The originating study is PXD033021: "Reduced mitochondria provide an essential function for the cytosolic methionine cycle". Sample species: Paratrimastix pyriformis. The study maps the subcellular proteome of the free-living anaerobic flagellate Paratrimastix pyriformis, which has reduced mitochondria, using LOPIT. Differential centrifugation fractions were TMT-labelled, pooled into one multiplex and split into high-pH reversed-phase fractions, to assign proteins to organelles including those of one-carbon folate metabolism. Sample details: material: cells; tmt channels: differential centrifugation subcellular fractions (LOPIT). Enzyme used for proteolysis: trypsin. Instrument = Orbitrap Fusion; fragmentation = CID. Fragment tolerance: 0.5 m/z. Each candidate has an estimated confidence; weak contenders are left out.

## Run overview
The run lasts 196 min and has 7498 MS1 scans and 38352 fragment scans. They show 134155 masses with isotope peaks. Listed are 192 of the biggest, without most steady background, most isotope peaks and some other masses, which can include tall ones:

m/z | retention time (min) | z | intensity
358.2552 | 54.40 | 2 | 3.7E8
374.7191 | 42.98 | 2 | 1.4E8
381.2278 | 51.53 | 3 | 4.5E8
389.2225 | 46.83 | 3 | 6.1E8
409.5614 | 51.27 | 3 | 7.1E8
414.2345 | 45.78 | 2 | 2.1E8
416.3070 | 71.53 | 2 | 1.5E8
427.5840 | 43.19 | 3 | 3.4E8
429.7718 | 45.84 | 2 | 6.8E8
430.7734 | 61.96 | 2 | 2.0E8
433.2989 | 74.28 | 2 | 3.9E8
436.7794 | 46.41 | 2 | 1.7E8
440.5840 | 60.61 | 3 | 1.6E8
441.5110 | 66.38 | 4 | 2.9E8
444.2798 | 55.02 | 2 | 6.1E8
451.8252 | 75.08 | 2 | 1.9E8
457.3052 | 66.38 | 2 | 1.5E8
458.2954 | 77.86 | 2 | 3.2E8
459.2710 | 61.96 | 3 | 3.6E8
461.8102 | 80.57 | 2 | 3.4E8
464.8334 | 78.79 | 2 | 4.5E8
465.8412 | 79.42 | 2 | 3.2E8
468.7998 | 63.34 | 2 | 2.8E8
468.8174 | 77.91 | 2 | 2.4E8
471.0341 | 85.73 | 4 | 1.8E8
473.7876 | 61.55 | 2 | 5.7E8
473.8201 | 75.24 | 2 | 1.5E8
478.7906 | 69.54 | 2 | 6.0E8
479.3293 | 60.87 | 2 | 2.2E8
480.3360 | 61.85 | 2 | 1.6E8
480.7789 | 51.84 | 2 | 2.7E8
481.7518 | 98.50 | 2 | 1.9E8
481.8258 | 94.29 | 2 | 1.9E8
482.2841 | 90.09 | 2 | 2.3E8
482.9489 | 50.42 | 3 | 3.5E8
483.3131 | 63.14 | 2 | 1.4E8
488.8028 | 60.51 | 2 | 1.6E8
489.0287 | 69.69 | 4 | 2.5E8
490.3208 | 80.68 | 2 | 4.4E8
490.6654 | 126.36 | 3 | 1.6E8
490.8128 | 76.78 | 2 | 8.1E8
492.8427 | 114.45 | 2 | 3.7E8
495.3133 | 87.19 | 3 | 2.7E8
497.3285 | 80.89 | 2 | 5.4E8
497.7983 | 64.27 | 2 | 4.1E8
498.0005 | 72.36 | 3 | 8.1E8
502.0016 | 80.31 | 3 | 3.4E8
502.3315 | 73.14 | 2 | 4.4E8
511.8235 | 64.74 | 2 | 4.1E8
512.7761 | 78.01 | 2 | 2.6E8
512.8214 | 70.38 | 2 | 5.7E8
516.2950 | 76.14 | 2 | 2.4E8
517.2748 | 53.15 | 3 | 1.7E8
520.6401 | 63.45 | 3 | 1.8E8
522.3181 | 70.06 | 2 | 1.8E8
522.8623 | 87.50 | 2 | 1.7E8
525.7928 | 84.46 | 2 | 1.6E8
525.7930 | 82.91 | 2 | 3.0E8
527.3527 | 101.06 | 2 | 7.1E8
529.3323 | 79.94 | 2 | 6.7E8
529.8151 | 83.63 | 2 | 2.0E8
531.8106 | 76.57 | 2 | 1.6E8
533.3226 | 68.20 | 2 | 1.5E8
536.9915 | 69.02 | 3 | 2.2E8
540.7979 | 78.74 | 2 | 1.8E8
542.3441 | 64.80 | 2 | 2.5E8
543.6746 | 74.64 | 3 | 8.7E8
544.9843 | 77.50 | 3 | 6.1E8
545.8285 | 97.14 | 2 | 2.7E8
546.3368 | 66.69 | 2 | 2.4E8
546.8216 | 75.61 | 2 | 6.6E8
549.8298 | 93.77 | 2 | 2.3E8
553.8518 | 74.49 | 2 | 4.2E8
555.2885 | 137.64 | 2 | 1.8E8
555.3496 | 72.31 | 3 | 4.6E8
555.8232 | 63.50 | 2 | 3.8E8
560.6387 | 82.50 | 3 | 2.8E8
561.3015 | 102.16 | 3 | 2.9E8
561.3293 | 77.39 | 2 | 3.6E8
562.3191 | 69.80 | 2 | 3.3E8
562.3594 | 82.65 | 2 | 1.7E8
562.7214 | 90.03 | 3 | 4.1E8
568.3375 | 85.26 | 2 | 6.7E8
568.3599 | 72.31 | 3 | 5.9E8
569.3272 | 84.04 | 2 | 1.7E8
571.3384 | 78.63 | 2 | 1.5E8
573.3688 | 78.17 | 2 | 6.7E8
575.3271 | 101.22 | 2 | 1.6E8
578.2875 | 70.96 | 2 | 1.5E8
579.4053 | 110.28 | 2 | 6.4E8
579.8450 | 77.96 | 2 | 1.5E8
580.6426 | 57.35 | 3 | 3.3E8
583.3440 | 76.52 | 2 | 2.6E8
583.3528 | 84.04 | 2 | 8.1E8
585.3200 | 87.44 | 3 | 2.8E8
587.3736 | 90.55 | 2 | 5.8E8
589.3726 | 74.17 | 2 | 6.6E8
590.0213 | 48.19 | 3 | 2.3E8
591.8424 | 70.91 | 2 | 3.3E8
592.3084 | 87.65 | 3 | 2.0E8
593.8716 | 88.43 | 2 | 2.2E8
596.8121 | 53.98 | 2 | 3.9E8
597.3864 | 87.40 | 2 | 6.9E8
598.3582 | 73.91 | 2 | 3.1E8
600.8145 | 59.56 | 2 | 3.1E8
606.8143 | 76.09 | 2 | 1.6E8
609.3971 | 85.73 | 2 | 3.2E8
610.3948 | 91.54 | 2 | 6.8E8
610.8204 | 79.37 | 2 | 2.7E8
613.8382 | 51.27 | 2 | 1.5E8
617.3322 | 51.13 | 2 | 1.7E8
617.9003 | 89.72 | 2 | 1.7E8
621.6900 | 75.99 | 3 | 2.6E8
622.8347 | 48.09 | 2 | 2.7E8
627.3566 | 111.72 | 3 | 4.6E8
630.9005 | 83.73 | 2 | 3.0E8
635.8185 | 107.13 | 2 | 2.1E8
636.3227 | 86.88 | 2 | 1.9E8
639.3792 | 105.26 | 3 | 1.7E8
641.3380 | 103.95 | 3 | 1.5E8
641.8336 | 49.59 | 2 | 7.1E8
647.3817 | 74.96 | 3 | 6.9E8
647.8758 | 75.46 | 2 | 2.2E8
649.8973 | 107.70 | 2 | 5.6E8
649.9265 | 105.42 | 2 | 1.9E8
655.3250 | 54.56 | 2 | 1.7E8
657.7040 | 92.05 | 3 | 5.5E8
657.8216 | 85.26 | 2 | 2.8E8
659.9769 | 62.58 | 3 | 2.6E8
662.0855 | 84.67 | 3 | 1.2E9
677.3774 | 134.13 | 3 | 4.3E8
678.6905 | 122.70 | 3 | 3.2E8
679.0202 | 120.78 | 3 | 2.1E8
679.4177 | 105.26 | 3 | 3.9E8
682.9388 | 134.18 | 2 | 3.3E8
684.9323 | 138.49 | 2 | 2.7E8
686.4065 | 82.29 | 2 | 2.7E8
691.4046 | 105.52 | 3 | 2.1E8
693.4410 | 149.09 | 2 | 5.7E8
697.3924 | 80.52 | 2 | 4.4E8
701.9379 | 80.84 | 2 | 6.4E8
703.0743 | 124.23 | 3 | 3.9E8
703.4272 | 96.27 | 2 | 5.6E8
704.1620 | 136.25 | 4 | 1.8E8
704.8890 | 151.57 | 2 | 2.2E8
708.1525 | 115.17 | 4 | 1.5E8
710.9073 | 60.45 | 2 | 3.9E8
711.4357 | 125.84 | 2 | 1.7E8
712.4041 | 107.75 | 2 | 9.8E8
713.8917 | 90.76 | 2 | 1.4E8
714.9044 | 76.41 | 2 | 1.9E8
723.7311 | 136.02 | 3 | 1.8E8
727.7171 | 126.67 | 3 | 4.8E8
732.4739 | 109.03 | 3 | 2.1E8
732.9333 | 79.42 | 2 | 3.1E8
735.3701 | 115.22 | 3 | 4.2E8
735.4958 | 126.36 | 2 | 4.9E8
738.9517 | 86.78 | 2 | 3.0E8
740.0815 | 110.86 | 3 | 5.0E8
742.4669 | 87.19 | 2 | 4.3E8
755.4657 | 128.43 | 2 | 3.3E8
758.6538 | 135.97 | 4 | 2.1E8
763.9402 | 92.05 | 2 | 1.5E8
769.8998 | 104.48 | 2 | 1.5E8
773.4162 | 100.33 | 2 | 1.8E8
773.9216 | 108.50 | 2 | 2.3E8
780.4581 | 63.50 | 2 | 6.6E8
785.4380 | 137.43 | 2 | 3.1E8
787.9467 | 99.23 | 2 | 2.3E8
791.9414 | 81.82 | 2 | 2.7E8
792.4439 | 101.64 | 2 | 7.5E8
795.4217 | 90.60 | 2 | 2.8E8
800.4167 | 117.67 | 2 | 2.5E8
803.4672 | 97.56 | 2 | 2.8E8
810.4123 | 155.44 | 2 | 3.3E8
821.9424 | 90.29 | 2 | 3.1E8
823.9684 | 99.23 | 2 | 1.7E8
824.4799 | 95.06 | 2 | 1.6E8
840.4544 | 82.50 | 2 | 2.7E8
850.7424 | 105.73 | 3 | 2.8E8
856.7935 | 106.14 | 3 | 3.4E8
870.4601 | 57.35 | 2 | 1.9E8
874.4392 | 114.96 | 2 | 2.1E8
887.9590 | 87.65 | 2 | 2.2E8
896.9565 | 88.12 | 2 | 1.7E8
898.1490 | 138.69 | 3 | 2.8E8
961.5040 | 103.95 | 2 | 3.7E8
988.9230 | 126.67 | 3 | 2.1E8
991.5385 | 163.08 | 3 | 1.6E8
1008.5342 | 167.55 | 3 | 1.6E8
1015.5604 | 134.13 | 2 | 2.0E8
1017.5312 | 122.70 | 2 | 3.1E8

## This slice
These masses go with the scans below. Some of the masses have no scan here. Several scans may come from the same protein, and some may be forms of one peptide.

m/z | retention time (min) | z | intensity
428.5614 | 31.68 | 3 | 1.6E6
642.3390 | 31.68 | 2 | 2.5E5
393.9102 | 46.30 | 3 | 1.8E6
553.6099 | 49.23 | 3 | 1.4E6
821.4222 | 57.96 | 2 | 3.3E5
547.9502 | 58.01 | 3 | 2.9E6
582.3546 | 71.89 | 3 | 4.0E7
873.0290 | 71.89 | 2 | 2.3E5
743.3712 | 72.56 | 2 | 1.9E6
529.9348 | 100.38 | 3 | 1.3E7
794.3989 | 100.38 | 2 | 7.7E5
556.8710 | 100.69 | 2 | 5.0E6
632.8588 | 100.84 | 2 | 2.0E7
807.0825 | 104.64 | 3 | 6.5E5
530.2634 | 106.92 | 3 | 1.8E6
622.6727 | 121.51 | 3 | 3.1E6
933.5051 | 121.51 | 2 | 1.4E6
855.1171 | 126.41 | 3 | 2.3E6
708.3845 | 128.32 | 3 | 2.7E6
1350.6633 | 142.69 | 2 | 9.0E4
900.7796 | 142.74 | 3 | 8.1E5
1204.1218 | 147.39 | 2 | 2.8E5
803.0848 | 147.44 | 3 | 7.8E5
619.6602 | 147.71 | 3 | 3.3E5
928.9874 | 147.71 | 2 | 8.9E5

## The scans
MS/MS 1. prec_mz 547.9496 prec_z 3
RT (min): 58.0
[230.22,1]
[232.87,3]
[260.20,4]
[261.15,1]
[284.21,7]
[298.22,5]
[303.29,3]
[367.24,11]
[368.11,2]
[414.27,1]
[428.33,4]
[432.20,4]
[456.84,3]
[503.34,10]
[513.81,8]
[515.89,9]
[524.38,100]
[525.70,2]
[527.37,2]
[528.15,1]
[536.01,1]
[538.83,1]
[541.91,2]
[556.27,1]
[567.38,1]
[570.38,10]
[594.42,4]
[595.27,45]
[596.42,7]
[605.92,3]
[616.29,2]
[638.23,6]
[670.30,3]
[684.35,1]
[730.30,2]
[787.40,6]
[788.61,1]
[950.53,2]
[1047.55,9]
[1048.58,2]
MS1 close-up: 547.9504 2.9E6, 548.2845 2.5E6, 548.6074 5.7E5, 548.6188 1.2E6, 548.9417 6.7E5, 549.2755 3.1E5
Explained peaks: y2 +QR = 303.29, y3 +E = 432.20, y4 +A = 503.34, y6 +NL = 730.30, y7 +G = 787.40, y8 +Y = 950.53, y9 +P = 1047.55, y9++ = 524.38, y11++ +PM = 638.23, b1 +[TMT6plex]-H = 367.24, b2++ +P = 232.87, b3 +M = 595.27, b3++ = 298.22, b5++ +PY = 428.33, b6++ +G = 456.84, b7++ +N = 513.81, b8++ +L = 570.38, b9++ +A = 605.92, b10++ +E = 670.30, b1 isotope = 368.11, b3 isotope = 596.42, y9 isotope = 1048.58
Putative peptide: [TMT6plex]-HPMPYGNLAEQR
Probability correct: 0.99
Protein: Cobalamin synthesis protein P47K (PAPYR_6463, A0ABQ8UME8)

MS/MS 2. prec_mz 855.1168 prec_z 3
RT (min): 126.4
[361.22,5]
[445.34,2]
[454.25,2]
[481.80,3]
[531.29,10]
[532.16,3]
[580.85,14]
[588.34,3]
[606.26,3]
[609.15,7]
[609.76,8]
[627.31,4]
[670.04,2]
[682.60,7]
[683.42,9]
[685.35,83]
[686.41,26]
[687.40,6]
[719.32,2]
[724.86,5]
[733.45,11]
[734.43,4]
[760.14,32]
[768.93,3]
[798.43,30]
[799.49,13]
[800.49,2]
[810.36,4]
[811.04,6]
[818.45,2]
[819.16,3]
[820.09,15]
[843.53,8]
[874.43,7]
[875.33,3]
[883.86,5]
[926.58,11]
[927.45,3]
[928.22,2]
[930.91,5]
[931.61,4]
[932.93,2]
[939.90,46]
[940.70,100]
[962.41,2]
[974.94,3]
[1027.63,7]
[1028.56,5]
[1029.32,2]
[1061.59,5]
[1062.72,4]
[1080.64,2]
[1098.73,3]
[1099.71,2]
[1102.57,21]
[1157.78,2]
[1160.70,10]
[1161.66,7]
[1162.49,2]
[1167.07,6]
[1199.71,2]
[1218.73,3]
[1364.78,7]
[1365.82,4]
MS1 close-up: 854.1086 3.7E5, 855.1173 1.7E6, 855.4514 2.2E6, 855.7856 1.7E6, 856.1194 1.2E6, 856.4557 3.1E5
Explained peaks: y3 +EGR = 361.22, y5 +NI = 588.34, y6 +P = 685.35, y7 +I = 798.43, y8 +Q = 926.58, y9 +T = 1027.63, y10 +A = 1098.73, b2 +[TMT6plex]-QS = 445.34, b7 = 1061.59, b7++ = 531.29, b8 +V = 1160.70, b8++ = 580.85, b10 +GF = 1364.78, b11++ +T = 733.45, b12++ +A = 768.93, b15++ +TQI = 939.90, b18++ +PNI = 1102.57, y10-H2O = 1080.64, b12-H2O++ = 760.14, y6 isotope = 686.41, y7 isotope = 799.49, y8 isotope = 927.45, y9 isotope = 1028.56, b7 isotope = 1062.72, y10 isotope = 1099.71, b8 isotope = 1161.66, b10 isotope = 1365.82
Putative peptide: [TMT6plex]-QSPQYEVVGFTATQIPNIEGR
Probability correct: 0.99
Protein: Cobalamin synthesis protein P47K (PAPYR_6463, A0ABQ8UME8)

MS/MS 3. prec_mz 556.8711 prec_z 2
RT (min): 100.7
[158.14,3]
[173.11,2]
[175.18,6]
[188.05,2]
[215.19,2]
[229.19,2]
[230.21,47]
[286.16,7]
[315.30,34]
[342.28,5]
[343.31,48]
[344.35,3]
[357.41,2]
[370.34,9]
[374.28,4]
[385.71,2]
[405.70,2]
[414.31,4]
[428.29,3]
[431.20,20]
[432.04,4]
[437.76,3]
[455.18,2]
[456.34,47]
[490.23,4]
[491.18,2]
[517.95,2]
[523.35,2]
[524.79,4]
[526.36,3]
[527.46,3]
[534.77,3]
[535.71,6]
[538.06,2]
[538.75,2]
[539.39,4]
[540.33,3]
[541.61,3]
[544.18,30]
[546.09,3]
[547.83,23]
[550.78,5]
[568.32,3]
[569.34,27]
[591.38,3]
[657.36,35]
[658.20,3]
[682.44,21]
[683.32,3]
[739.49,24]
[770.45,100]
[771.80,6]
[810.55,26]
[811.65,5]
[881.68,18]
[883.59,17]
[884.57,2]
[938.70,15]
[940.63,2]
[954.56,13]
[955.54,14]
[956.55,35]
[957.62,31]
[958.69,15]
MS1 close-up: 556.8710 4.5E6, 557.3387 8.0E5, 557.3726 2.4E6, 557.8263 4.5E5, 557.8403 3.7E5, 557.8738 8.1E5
Explained peaks: y1 +R = 175.18, y4 +AAG = 374.28, y5 +G = 431.20, y6 +I = 544.18, y7 +I = 657.36, y8 +I = 770.45, y8++ = 385.71, b1 +[TMT6plex]-I = 343.31, b2 +I = 456.34, b3 +I = 569.34, b4 +I = 682.44, b5 +G = 739.49, b6 +A = 810.55, b7 +A = 881.68, b8 +G = 938.70, y1-NH3 = 158.14, y3-NH3 = 286.16, a1 = 315.30, a2 = 428.29, parent-H2O++ = 547.83, y5 isotope = 432.04, y7 isotope = 658.20, b4 isotope = 683.32, b6 isotope = 811.65
Putative peptide: [TMT6plex]-IIIIGAAGR
Probability correct: 0.99
Protein: Cobalamin synthesis protein P47K (PAPYR_6463, A0ABQ8UME8)

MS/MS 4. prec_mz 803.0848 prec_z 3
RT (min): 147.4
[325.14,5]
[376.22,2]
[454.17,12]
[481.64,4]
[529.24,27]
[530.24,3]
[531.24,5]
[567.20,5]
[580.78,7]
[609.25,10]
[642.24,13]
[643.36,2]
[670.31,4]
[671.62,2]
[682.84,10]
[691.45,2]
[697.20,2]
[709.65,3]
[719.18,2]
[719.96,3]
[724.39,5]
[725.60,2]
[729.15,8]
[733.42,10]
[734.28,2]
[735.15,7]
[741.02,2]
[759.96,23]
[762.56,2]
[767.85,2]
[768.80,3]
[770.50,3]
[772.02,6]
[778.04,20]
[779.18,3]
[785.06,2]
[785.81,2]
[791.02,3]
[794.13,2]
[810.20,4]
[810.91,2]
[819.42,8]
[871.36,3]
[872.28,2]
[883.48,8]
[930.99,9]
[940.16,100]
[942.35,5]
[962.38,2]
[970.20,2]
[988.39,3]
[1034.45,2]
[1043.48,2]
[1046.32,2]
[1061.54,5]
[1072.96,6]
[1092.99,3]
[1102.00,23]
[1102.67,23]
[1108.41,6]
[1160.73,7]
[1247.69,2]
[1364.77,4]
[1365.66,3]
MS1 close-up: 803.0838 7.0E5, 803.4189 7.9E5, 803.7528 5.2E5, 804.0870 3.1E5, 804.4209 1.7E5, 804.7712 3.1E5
Compared with scan 2, the neutral mass is about 156.10 Da lighter. Recurring here: that scan's b7, b8, b10, b11++, b12++ and b15++. Moved by the same mass: that scan's y6 to 529.24 (y5 here), y7 to 642.24 (y6 here), y8 to 770.50 (y7 here), y9 to 871.36 (y8 here), y10 to 942.35 (y9 here).
Explained peaks: y5 = 529.24, y6 +I = 642.24, y7 +Q = 770.50, y8 +T = 871.36, y9 +A = 942.35, y12 +GFT = 1247.69, b4 = 670.31, b6 +YE = 962.38, b7 +V = 1061.54, b8 +V = 1160.73, b9++ +G = 609.25, b10 +F = 1364.77, b10++ = 682.84, b11++ +T = 733.42, b12++ +A = 768.80, b13++ +T = 819.42, b14++ +Q = 883.48, b15++ +I = 940.16, b18++ +PNI = 1102.00, b12-H2O++ = 759.96, b15-H2O++ = 930.99, y5 isotope = 530.24, y6 isotope = 643.36, b10 isotope = 1365.66
Putative peptide: [TMT6plex]-QSPQYEVVGFTATQIPNIEG
Probability correct: 0.90
Protein: Cobalamin synthesis protein P47K (PAPYR_6463, A0ABQ8UME8)

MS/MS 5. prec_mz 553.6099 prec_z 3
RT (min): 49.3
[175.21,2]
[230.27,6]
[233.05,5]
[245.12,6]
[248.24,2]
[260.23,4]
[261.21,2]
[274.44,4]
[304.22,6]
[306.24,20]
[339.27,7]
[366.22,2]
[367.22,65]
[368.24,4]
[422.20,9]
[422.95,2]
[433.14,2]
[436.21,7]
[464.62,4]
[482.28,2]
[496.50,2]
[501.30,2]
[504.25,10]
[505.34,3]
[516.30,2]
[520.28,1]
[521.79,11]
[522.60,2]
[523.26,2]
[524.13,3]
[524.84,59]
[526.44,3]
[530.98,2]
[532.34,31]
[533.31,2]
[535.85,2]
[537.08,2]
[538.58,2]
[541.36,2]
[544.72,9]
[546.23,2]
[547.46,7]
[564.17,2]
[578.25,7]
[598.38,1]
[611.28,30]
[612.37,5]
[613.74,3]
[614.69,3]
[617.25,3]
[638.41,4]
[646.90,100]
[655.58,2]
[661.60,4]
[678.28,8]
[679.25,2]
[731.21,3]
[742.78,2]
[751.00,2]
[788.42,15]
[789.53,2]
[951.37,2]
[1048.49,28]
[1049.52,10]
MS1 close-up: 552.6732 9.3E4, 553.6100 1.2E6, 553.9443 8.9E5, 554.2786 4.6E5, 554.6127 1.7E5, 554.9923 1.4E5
Relative to scan 1, the neutral mass is about 16.98 Da heavier. The peaks in common include scan 1's b1 and y9++. Moved by the same mass, divided by the ion's charge: scan 1's b3++ to 306.24, y11++ to 646.90.
Explained peaks: y1 +R = 175.21, y2 +Q[Deamidated] = 304.22, y3 +E = 433.14, y4 +A = 504.25, y5 +L = 617.25, y6++ +N = 366.22, y7 +G = 788.42, y9 +PY = 1048.49, y9++ = 524.84, y11++ +PM[Oxidation] = 646.90, b1 +[TMT6plex]-H = 367.22, b3 +PM[Oxidation] = 611.28, b3++ = 306.24, b7++ = 521.79, b8++ +L = 578.25, b9++ +A = 613.74, b10++ +E = 678.28, a1 = 339.27, b1 isotope = 368.24, y4 isotope = 505.34, b3 isotope = 612.37, y7 isotope = 789.53, y9 isotope = 1049.52
Putative peptide: [TMT6plex]-HPM[Oxidation]PYGNLAEQ[Deamidated]R
Probability correct: 0.99
Protein: Cobalamin synthesis protein P47K (PAPYR_6463, A0ABQ8UME8)

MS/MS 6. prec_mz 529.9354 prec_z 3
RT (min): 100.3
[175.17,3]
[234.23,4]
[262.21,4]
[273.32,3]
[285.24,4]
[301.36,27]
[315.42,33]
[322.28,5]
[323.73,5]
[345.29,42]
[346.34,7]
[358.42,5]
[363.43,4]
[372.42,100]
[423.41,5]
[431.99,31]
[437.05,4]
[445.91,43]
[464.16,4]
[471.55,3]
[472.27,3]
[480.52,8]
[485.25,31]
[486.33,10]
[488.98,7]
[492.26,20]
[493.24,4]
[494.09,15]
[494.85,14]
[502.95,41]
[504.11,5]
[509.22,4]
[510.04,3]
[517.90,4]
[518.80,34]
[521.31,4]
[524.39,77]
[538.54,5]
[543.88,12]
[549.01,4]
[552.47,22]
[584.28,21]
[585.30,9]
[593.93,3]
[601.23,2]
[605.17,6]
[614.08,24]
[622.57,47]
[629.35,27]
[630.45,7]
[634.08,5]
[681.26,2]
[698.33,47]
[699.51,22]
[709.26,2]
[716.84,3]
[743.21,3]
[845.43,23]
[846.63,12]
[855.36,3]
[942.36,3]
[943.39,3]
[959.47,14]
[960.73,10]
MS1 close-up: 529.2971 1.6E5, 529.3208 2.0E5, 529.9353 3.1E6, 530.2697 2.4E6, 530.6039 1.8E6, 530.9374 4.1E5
Explained peaks: y1 +R = 175.17, y2 +F = 322.28, y3 +Y = 485.25, y4 +V = 584.28, y5 +N = 698.33, y6 +F = 845.43, y6++ = 423.41, y7 +N = 959.47, y7++ = 480.52, y8++ +H = 549.01, y9++ +F = 622.57, b1 +[TMT6plex]-D = 345.29, b2 +F = 492.26, b3 +H = 629.35, b3++ = 315.42, b4++ +N = 372.42, b5++ +F = 445.91, b6++ +N = 502.95, b7++ +V = 552.47, a3 = 601.23, y3 isotope = 486.33, b2 isotope = 493.24, y4 isotope = 585.30, b3 isotope = 630.45, y5 isotope = 699.51
Putative peptide: [TMT6plex]-DFHNFNVYFR
Probability correct: 0.99
Protein: Cobalamin synthesis protein P47K (PAPYR_6463, A0ABQ8UME8)

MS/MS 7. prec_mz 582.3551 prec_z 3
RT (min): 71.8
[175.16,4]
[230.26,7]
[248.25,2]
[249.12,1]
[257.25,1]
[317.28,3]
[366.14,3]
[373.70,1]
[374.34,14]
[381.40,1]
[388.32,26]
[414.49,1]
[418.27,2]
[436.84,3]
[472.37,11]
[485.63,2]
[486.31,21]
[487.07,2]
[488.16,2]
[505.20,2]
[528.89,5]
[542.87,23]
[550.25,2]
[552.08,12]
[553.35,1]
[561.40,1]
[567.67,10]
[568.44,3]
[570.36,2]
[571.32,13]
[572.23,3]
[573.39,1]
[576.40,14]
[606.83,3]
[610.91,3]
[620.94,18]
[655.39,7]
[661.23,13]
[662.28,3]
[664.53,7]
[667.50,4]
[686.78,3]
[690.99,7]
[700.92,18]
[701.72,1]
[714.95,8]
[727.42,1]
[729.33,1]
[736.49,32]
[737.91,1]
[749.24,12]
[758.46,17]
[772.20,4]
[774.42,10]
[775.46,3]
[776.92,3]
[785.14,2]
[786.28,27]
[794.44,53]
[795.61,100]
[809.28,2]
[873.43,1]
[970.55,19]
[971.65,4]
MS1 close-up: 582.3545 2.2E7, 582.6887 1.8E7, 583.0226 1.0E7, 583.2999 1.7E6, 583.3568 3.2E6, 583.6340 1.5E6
Explained peaks: y1 +R = 175.16, y4 +C[Carbamidomethyl]AV = 505.20, y6 +GV = 661.23, y7 +I = 774.42, y9 +PV = 970.55, y10++ +K[TMT6plex] = 664.53, y11++ +T = 714.95, b1 +[TMT6plex]-S = 317.28, b2 +T = 418.27, b4++ +K[TMT6plex]P = 436.84, b6++ +VI = 542.87, b7++ +G = 571.32, b8++ +V = 620.94, b9++ +C[Carbamidomethyl] = 700.92, b10++ +A = 736.49, b11++ +V = 786.28, b3-NH3 = 758.46, b11-H2O++ = 776.92, parent-H2O+++ = 576.40, y6 isotope = 662.28
Putative peptide: [TMT6plex]-STK[TMT6plex]PVIGVC[Carbamidomethyl]AVR
Probability correct: 0.99
Protein: Cobalamin synthesis protein P47K (PAPYR_6463, A0ABQ8UME8)

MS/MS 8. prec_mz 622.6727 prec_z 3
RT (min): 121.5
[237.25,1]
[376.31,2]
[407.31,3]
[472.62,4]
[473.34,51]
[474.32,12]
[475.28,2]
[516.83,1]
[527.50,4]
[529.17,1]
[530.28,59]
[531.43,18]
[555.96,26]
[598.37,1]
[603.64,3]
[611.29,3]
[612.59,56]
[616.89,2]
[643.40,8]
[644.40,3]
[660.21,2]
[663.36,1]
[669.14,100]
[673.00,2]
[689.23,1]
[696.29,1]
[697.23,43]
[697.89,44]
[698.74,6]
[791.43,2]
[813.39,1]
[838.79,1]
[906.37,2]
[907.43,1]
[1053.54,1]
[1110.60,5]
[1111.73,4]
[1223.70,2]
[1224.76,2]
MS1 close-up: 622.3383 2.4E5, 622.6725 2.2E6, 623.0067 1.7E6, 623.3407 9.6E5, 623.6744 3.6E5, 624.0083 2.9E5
Explained peaks: y1 +K[TMT6plex] = 376.31, y2 +P = 473.34, y3 +G = 530.28, y4 +L = 643.40, y6++ +GL = 407.31, b4 = 663.36, b6 +GA = 791.43, b7 +D = 906.37, b8 +F = 1053.54, b8++ = 527.50, b9 +G = 1110.60, b9++ = 555.96, b10++ +L = 612.59, b11++ +L = 669.14, b12++ +G = 697.23, y2 isotope = 474.32, y3 isotope = 531.43, y4 isotope = 644.40, b7 isotope = 907.43, b9 isotope = 1111.73
Putative peptide: [TMT6plex]-C[Carbamidomethyl]MAAGADFGLLGPK[TMT6plex]
Probability correct: 0.99
Protein: Cobalamin synthesis protein P47K (PAPYR_6463, A0ABQ8UME8)

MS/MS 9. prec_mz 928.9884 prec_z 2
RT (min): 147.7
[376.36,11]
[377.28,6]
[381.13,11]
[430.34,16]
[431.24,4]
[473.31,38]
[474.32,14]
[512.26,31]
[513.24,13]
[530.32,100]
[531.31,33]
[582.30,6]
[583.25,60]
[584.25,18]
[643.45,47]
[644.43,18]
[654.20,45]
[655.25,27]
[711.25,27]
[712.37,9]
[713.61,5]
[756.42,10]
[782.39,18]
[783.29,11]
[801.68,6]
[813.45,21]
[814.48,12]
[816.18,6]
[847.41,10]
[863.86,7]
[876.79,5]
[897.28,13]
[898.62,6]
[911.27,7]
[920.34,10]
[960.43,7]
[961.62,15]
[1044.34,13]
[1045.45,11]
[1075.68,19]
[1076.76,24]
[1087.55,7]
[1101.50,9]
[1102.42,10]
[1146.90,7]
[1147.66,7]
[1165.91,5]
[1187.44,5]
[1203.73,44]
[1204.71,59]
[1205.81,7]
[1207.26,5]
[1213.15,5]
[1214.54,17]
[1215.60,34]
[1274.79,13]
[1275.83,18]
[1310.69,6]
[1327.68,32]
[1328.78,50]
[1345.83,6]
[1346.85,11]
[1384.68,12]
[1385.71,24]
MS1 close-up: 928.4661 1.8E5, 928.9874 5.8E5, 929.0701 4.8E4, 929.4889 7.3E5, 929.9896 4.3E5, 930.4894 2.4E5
Against scan 8, this peptide measures about 9.03 Da lighter. The peaks in common include that scan's y1, y2, y3 and y4. Shifted by that mass: scan 8's b4 to 654.20, b6 to 782.39, b7 to 897.28, b8 to 1044.34, b9 to 1101.50.
Explained peaks: y1 +K[TMT6plex] = 376.36, y2 +P = 473.31, y3 +G = 530.32, y4 +L = 643.45, y5 +L = 756.42, y6 +G = 813.45, y8 +DF = 1075.68, y10 +GA = 1203.73, y11 +A = 1274.79, y12 +A = 1345.83, b1 +[TMT6plex]-C[Trioxidation] = 381.13, b2 +M = 512.26, b3 +A = 583.25, b4 +A = 654.20, b5 +G = 711.25, b6 +A = 782.39, b7 +D = 897.28, b8 +F = 1044.34, b9 +G = 1101.50, b10 +L = 1214.54, b11 +L = 1327.68, b12 +G = 1384.68, y12-NH3 = 1328.78, y2 isotope = 474.32, b2 isotope = 513.24, y3 isotope = 531.31, b3 isotope = 584.25, y4 isotope = 644.43, b5 isotope = 712.37, b6 isotope = 783.29, y6 isotope = 814.48, b8 isotope = 1045.45
Putative peptide: [TMT6plex]-C[Trioxidation]MAAGADFGLLGPK[TMT6plex]
Probability correct: 0.90
Protein: Cobalamin synthesis protein P47K (PAPYR_6463, A0ABQ8UME8)

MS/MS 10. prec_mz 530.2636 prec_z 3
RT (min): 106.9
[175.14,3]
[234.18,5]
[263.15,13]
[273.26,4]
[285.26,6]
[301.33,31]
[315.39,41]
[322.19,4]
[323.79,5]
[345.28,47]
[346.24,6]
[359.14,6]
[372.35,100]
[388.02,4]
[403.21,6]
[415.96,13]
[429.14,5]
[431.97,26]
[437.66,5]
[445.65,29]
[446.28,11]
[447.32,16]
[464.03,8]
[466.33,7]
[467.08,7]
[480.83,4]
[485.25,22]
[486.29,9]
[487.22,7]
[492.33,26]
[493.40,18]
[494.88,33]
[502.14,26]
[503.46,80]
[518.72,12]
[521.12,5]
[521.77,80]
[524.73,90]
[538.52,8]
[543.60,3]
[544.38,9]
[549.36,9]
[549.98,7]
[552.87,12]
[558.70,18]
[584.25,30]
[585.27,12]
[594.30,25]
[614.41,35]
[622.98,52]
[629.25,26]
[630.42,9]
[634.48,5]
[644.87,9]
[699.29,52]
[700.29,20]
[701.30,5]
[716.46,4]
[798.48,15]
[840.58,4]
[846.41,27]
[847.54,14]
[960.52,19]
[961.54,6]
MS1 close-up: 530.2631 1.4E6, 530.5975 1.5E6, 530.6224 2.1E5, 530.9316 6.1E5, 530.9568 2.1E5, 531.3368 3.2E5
Compared with scan 6, this peptide measures about 0.98 Da heavier. Recurring here: that scan's b7++, y1, y2, y3, y4, y7++, y8++ and y9++.
Explained peaks: y1 +R = 175.14, y2 +F = 322.19, y3 +Y = 485.25, y4 +V = 584.25, y5 +N[Deamidated] = 699.29, y6 +F = 846.41, y7 +N = 960.52, y7++ = 480.83, y8++ +H = 549.36, y9++ +F = 622.98, b1 +[TMT6plex]-D = 345.28, b2 +F = 492.33, b3 +H = 629.25, b3++ = 315.39, b4++ +N = 372.35, b5++ +F = 445.65, b6++ +N[Deamidated] = 503.46, b7++ +V = 552.87, b8++ +Y = 634.48, y3 isotope = 486.29, y4 isotope = 585.27, b3 isotope = 630.42, y5 isotope = 700.29, y6 isotope = 847.54, y7 isotope = 961.54
Putative peptide: [TMT6plex]-DFHNFN[Deamidated]VYFR
Probability correct: 0.99
Protein: Cobalamin synthesis protein P47K (PAPYR_6463, A0ABQ8UME8)

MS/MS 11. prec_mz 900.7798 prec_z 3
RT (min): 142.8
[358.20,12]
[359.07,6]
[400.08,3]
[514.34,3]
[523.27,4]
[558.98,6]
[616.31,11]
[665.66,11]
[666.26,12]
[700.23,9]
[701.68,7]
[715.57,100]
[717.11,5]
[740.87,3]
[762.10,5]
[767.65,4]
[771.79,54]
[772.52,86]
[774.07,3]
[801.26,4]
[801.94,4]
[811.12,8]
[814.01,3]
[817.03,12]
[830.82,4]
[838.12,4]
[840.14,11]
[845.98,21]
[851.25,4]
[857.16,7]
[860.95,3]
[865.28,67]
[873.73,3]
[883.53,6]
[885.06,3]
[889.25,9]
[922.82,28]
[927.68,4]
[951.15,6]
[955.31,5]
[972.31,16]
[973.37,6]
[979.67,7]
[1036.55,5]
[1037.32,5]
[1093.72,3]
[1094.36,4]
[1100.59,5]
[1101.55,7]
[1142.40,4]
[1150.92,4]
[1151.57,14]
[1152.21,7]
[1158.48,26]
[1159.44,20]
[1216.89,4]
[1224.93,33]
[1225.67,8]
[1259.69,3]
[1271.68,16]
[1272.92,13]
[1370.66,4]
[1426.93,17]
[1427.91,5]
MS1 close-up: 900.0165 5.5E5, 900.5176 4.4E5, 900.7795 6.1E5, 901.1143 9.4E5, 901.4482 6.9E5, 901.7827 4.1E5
Explained peaks: y3 +FSF = 400.08, y9 = 972.31, y10 +W = 1158.48, y11 +I = 1271.68, y12 +V = 1370.66, b5++ = 523.27, b7++ +AD = 616.31, b8++ +V = 666.26, b9++ +V = 715.57, b10++ +I = 771.79, b11++ +W = 865.28, b12++ +D = 922.82, b13++ +G = 951.15, b14++ +G = 979.67, b15++ +N = 1036.55, b16++ +N = 1093.72, b18++ +DF = 1224.93, y9-NH3 = 955.31, y9 isotope = 973.37, y10 isotope = 1159.44
Putative peptide: [TMT6plex]-EAEK[TMT6plex]EADVVIWDGGNNDFSF
Probability correct: 0.99
Protein: Cobalamin synthesis protein P47K (PAPYR_6463, A0ABQ8UME8)

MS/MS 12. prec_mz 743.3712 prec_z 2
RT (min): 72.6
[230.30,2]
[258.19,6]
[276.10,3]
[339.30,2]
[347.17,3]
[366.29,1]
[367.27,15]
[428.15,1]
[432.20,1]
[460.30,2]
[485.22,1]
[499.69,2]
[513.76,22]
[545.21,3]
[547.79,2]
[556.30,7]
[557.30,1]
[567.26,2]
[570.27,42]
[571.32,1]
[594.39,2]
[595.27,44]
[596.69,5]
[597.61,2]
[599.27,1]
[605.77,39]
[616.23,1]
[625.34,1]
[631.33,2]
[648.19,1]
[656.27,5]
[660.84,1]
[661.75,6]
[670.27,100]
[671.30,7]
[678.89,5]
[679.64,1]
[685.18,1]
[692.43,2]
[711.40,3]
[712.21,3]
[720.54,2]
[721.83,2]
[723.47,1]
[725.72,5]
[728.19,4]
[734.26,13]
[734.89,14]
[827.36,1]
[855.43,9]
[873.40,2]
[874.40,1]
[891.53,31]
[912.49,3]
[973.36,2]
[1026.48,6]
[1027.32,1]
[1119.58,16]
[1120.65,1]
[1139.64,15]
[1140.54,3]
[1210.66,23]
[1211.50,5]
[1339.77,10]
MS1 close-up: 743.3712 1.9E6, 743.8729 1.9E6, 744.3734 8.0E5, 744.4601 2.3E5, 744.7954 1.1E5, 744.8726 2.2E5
Compared with scan 1, this peptide measures about 156.10 Da lighter. Shared peaks include that scan's b1, b3, b7++, b8++, b9++ and b10++. Moved by the same mass: that scan's y3 to 276.10 (y2 here), y4 to 347.17 (y3 here), y9 to 891.53 (y8 here).
Explained peaks: y2 +EQ = 276.10, y3 +A = 347.17, y4 +L = 460.30, y8 = 891.53, y10 +PM = 1119.58, b1 +[TMT6plex]-H = 367.27, b3 +PM = 595.27, b4 +P = 692.43, b5 +Y = 855.43, b6 +G = 912.49, b7 +N = 1026.48, b7++ = 513.76, b8 +L = 1139.64, b8++ = 570.27, b9 +A = 1210.66, b9++ = 605.77, b10 +E = 1339.77, b10++ = 670.27, y2-H2O = 258.19, y5-H2O = 556.30, a3 = 567.26, parent-H2O++ = 734.26, b7 isotope = 1027.32, y10 isotope = 1120.65, b8 isotope = 1140.54, b9 isotope = 1211.50
Putative peptide: [TMT6plex]-HPMPYGNLAEQ
Probability correct: 0.99
Protein: Cobalamin synthesis protein P47K (PAPYR_6463, A0ABQ8UME8)

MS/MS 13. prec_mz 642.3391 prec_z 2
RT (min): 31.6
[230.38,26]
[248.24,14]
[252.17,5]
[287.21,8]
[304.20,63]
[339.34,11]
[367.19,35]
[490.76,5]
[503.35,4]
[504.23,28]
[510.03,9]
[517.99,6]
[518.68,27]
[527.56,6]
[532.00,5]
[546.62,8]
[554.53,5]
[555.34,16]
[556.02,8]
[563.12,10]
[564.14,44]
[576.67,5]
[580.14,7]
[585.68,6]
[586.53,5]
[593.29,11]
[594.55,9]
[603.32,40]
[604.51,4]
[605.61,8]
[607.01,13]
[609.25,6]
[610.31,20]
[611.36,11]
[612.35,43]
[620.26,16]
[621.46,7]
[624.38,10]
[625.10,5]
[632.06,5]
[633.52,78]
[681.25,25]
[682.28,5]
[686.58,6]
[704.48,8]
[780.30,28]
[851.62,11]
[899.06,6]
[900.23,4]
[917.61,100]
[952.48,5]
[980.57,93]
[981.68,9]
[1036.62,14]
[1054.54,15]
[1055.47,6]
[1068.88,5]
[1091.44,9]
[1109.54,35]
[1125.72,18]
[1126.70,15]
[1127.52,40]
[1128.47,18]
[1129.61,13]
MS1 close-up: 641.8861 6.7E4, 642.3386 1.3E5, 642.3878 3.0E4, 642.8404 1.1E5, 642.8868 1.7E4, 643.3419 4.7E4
Explained peaks: y2 +ER = 304.20, y4 +FE = 580.14, y5 +T = 681.25, y6 +V = 780.30, y7 +H = 917.61, b1 +[TMT6plex]-H = 367.19, b2 +H = 504.23, b3 +V = 603.32, b4 +T = 704.48, b6 +FE = 980.57, b6++ = 490.76, b7 +E = 1109.54, b7++ = 555.34, y2-NH3 = 287.21, y4-NH3 = 563.12, b7-H2O = 1091.44, a1 = 339.34, a6 = 952.48, parent-H2O++ = 633.52, b3 isotope = 604.51, y5 isotope = 682.28, b6 isotope = 981.68
Putative peptide: [TMT6plex]-HHVTFEER
Probability correct: 0.99
Protein: Cobalamin synthesis protein P47K (PAPYR_6463, A0ABQ8UME8)

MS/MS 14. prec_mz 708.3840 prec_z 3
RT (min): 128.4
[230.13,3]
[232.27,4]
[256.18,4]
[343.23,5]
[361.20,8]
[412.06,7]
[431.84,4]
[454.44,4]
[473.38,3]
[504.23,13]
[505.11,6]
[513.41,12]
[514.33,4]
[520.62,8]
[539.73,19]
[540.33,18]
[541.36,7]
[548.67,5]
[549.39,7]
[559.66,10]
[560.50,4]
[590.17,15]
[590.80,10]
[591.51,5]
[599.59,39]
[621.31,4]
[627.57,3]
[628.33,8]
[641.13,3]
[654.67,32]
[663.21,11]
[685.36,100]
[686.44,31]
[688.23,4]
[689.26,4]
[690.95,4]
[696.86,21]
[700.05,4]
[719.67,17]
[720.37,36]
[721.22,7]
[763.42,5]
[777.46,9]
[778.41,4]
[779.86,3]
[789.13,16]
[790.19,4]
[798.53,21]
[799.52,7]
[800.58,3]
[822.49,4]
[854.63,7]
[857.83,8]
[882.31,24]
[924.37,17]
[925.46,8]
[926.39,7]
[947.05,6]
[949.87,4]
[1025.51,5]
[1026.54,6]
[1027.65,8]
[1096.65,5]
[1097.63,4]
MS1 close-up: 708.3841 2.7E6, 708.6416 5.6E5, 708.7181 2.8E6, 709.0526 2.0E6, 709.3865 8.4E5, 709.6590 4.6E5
Relative to scan 2, the neutral mass is about 440.20 Da lighter. Recurring here: that scan's y3, y6, y7 and y9. Moved by the same mass, divided by the ion's charge: that scan's b7 to 621.31 (b3 here), b10 to 924.37 (b6 here), b11++ to 513.41 (b7++ here), b15++ to 719.67 (b11++ here), b18++ to 882.31 (b14++ here).
Explained peaks: y2 +GR = 232.27, y3 +E = 361.20, y6 +PNI = 685.36, y7 +I = 798.53, y9 +TQ = 1027.65, b3 +[TMT6plex]-YEV = 621.31, b5 +VG = 777.46, b6 +F = 924.37, b7 +T = 1025.51, b7++ = 513.41, b8 +A = 1096.65, b9++ +T = 599.59, b10++ +Q = 663.21, b11++ +I = 719.67, b14++ +PNI = 882.31, b2-H2O = 504.23, b8-H2O++ = 539.73, b10-H2O++ = 654.67, y6 isotope = 686.44, b5 isotope = 778.41, y7 isotope = 799.52, b6 isotope = 925.46, b8 isotope = 1097.63
Putative peptide: [TMT6plex]-YEVVGFTATQIPNIEGR
Probability correct: 0.99
Protein: Cobalamin synthesis protein P47K (PAPYR_6463, A0ABQ8UME8)

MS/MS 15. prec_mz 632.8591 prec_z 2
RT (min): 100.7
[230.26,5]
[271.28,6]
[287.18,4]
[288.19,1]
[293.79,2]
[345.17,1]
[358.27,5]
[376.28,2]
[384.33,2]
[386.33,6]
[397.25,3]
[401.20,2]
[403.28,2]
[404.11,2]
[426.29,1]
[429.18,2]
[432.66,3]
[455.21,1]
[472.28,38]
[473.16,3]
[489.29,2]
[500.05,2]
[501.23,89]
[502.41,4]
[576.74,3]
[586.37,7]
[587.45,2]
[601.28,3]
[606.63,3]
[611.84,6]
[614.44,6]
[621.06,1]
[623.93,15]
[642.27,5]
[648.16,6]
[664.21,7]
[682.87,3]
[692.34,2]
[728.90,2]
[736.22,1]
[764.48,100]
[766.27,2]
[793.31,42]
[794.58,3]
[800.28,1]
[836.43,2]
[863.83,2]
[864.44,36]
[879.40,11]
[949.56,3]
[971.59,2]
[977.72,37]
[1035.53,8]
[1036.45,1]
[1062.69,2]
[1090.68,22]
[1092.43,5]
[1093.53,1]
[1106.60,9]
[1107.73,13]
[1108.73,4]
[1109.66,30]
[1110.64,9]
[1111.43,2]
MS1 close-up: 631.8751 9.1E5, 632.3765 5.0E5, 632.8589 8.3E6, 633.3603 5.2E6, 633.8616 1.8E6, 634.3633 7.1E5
Explained peaks: y4 = 472.28, y5 +E = 601.28, y6 +Y = 764.48, y7 +D = 879.40, b1 +[TMT6plex]-G = 287.18, b2 +V = 386.33, b3 +D = 501.23, b4 +Y = 664.21, b5 +E = 793.31, b6 +A = 864.44, b7 +I = 977.72, b8 +L = 1090.68, y2-NH3 = 271.28, y3-NH3 = 384.33, a2 = 358.27, a7 = 949.56, parent-H2O++ = 623.93, b3 isotope = 502.41
Putative peptide: [TMT6plex]-GVDYEAILR
Probability correct: 0.99
Protein: Cobalamin synthesis protein P47K (PAPYR_6463, A0ABQ8UME8)

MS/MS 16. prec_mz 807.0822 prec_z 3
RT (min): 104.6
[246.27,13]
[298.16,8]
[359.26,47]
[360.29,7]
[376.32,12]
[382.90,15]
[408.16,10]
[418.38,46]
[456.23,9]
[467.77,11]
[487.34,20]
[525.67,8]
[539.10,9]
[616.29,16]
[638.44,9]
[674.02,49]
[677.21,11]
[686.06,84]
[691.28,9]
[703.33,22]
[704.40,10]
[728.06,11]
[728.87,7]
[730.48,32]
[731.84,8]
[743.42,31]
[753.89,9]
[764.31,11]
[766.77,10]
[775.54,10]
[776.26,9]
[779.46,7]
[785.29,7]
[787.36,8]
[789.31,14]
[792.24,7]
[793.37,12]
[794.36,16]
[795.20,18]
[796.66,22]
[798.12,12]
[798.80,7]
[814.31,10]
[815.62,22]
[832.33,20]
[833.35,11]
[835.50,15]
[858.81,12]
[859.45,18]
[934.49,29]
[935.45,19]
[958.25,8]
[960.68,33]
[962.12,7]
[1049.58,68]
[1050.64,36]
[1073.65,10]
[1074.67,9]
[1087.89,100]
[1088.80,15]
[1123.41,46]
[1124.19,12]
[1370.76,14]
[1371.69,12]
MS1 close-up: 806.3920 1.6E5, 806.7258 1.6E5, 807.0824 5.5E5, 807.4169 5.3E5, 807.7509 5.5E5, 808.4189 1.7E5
Explained peaks: y2 +AR = 246.27, y4 +QL = 487.34, y5 +E = 616.29, y6 +S = 703.33, y7 +E = 832.33, y8 +Q = 960.68, y9 +L = 1073.65, y12 +PEA = 1370.76, y12++ = 686.06, y13++ +D = 743.42, y14++ +V = 793.37, b2 +[TMT6plex]-EP = 456.23, b5 +PPN = 764.31, b6 +A = 835.50, b6++ = 418.38, b7 +V = 934.49, b8 +D = 1049.58, b10++ +PE = 638.44, b11++ +A = 674.02, b12++ +L = 730.48, b13++ +Q = 794.36, b18++ = 1087.89, b19++ +A = 1123.41, b13-H2O++ = 785.29, y3 or b1 = 359.26, y6 isotope = 704.40, y7 isotope = 833.35, b7 isotope = 935.45, b8 isotope = 1050.64, y12 isotope = 1371.69
Putative peptide: [TMT6plex]-EPPPNAVDPEALQESEQLAR
Probability correct: 0.99
Protein: Cobalamin synthesis protein P47K (PAPYR_6463, A0ABQ8UME8)

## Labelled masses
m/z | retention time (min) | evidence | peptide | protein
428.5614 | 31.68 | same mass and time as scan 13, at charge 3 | [TMT6plex]-HHVTFEER | Cobalamin synthesis protein P47K (A0ABQ8UME8)
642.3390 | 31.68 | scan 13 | [TMT6plex]-HHVTFEER | Cobalamin synthesis protein P47K (A0ABQ8UME8)
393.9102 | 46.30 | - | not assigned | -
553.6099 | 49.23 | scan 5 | [TMT6plex]-HPM[Oxidation]PYGNLAEQ[Deamidated]R | Cobalamin synthesis protein P47K (A0ABQ8UME8)
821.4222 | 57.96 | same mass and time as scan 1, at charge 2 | [TMT6plex]-HPMPYGNLAEQR | Cobalamin synthesis protein P47K (A0ABQ8UME8)
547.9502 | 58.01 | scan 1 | [TMT6plex]-HPMPYGNLAEQR | Cobalamin synthesis protein P47K (A0ABQ8UME8)
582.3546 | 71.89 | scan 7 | [TMT6plex]-STK[TMT6plex]PVIGVC[Carbamidomethyl]AVR | Cobalamin synthesis protein P47K (A0ABQ8UME8)
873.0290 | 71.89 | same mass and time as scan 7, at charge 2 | [TMT6plex]-STK[TMT6plex]PVIGVC[Carbamidomethyl]AVR | Cobalamin synthesis protein P47K (A0ABQ8UME8)
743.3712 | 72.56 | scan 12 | [TMT6plex]-HPMPYGNLAEQ | Cobalamin synthesis protein P47K (A0ABQ8UME8)
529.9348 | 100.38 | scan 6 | [TMT6plex]-DFHNFNVYFR | Cobalamin synthesis protein P47K (A0ABQ8UME8)
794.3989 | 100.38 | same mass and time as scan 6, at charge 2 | [TMT6plex]-DFHNFNVYFR | Cobalamin synthesis protein P47K (A0ABQ8UME8)
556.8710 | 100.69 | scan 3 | [TMT6plex]-IIIIGAAGR | Cobalamin synthesis protein P47K (A0ABQ8UME8)
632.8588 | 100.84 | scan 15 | [TMT6plex]-GVDYEAILR | Cobalamin synthesis protein P47K (A0ABQ8UME8)
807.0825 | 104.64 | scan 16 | [TMT6plex]-EPPPNAVDPEALQESEQLAR | Cobalamin synthesis protein P47K (A0ABQ8UME8)
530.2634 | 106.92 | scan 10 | [TMT6plex]-DFHNFN[Deamidated]VYFR | Cobalamin synthesis protein P47K (A0ABQ8UME8)
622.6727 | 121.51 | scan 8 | [TMT6plex]-C[Carbamidomethyl]MAAGADFGLLGPK[TMT6plex] | Cobalamin synthesis protein P47K (A0ABQ8UME8)
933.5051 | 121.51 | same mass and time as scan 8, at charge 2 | [TMT6plex]-C[Carbamidomethyl]MAAGADFGLLGPK[TMT6plex] | Cobalamin synthesis protein P47K (A0ABQ8UME8)
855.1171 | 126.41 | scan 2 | [TMT6plex]-QSPQYEVVGFTATQIPNIEGR | Cobalamin synthesis protein P47K (A0ABQ8UME8)
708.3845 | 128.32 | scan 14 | [TMT6plex]-YEVVGFTATQIPNIEGR | Cobalamin synthesis protein P47K (A0ABQ8UME8)
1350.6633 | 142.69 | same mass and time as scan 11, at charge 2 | [TMT6plex]-EAEK[TMT6plex]EADVVIWDGGNNDFSF | Cobalamin synthesis protein P47K (A0ABQ8UME8)
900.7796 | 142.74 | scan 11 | [TMT6plex]-EAEK[TMT6plex]EADVVIWDGGNNDFSF | Cobalamin synthesis protein P47K (A0ABQ8UME8)
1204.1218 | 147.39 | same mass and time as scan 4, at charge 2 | [TMT6plex]-QSPQYEVVGFTATQIPNIEG | Cobalamin synthesis protein P47K (A0ABQ8UME8)
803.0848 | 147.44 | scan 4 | [TMT6plex]-QSPQYEVVGFTATQIPNIEG | Cobalamin synthesis protein P47K (A0ABQ8UME8)
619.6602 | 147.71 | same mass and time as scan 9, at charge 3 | [TMT6plex]-C[Trioxidation]MAAGADFGLLGPK[TMT6plex] | Cobalamin synthesis protein P47K (A0ABQ8UME8)
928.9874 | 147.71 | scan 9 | [TMT6plex]-C[Trioxidation]MAAGADFGLLGPK[TMT6plex] | Cobalamin synthesis protein P47K (A0ABQ8UME8)

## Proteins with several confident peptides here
- Scans 1, 2, 3, 4, 5, 6, 7, 8, 9, 10, 11, 12, 13, 14, 15 and 16: 13 peptides of Cobalamin synthesis protein P47K (PAPYR_6463, A0ABQ8UME8). These scans cover residues 20-39, 567-606, 660-673, 679-690, 718-729, 742-749 and 765-793 of its 1007 residues.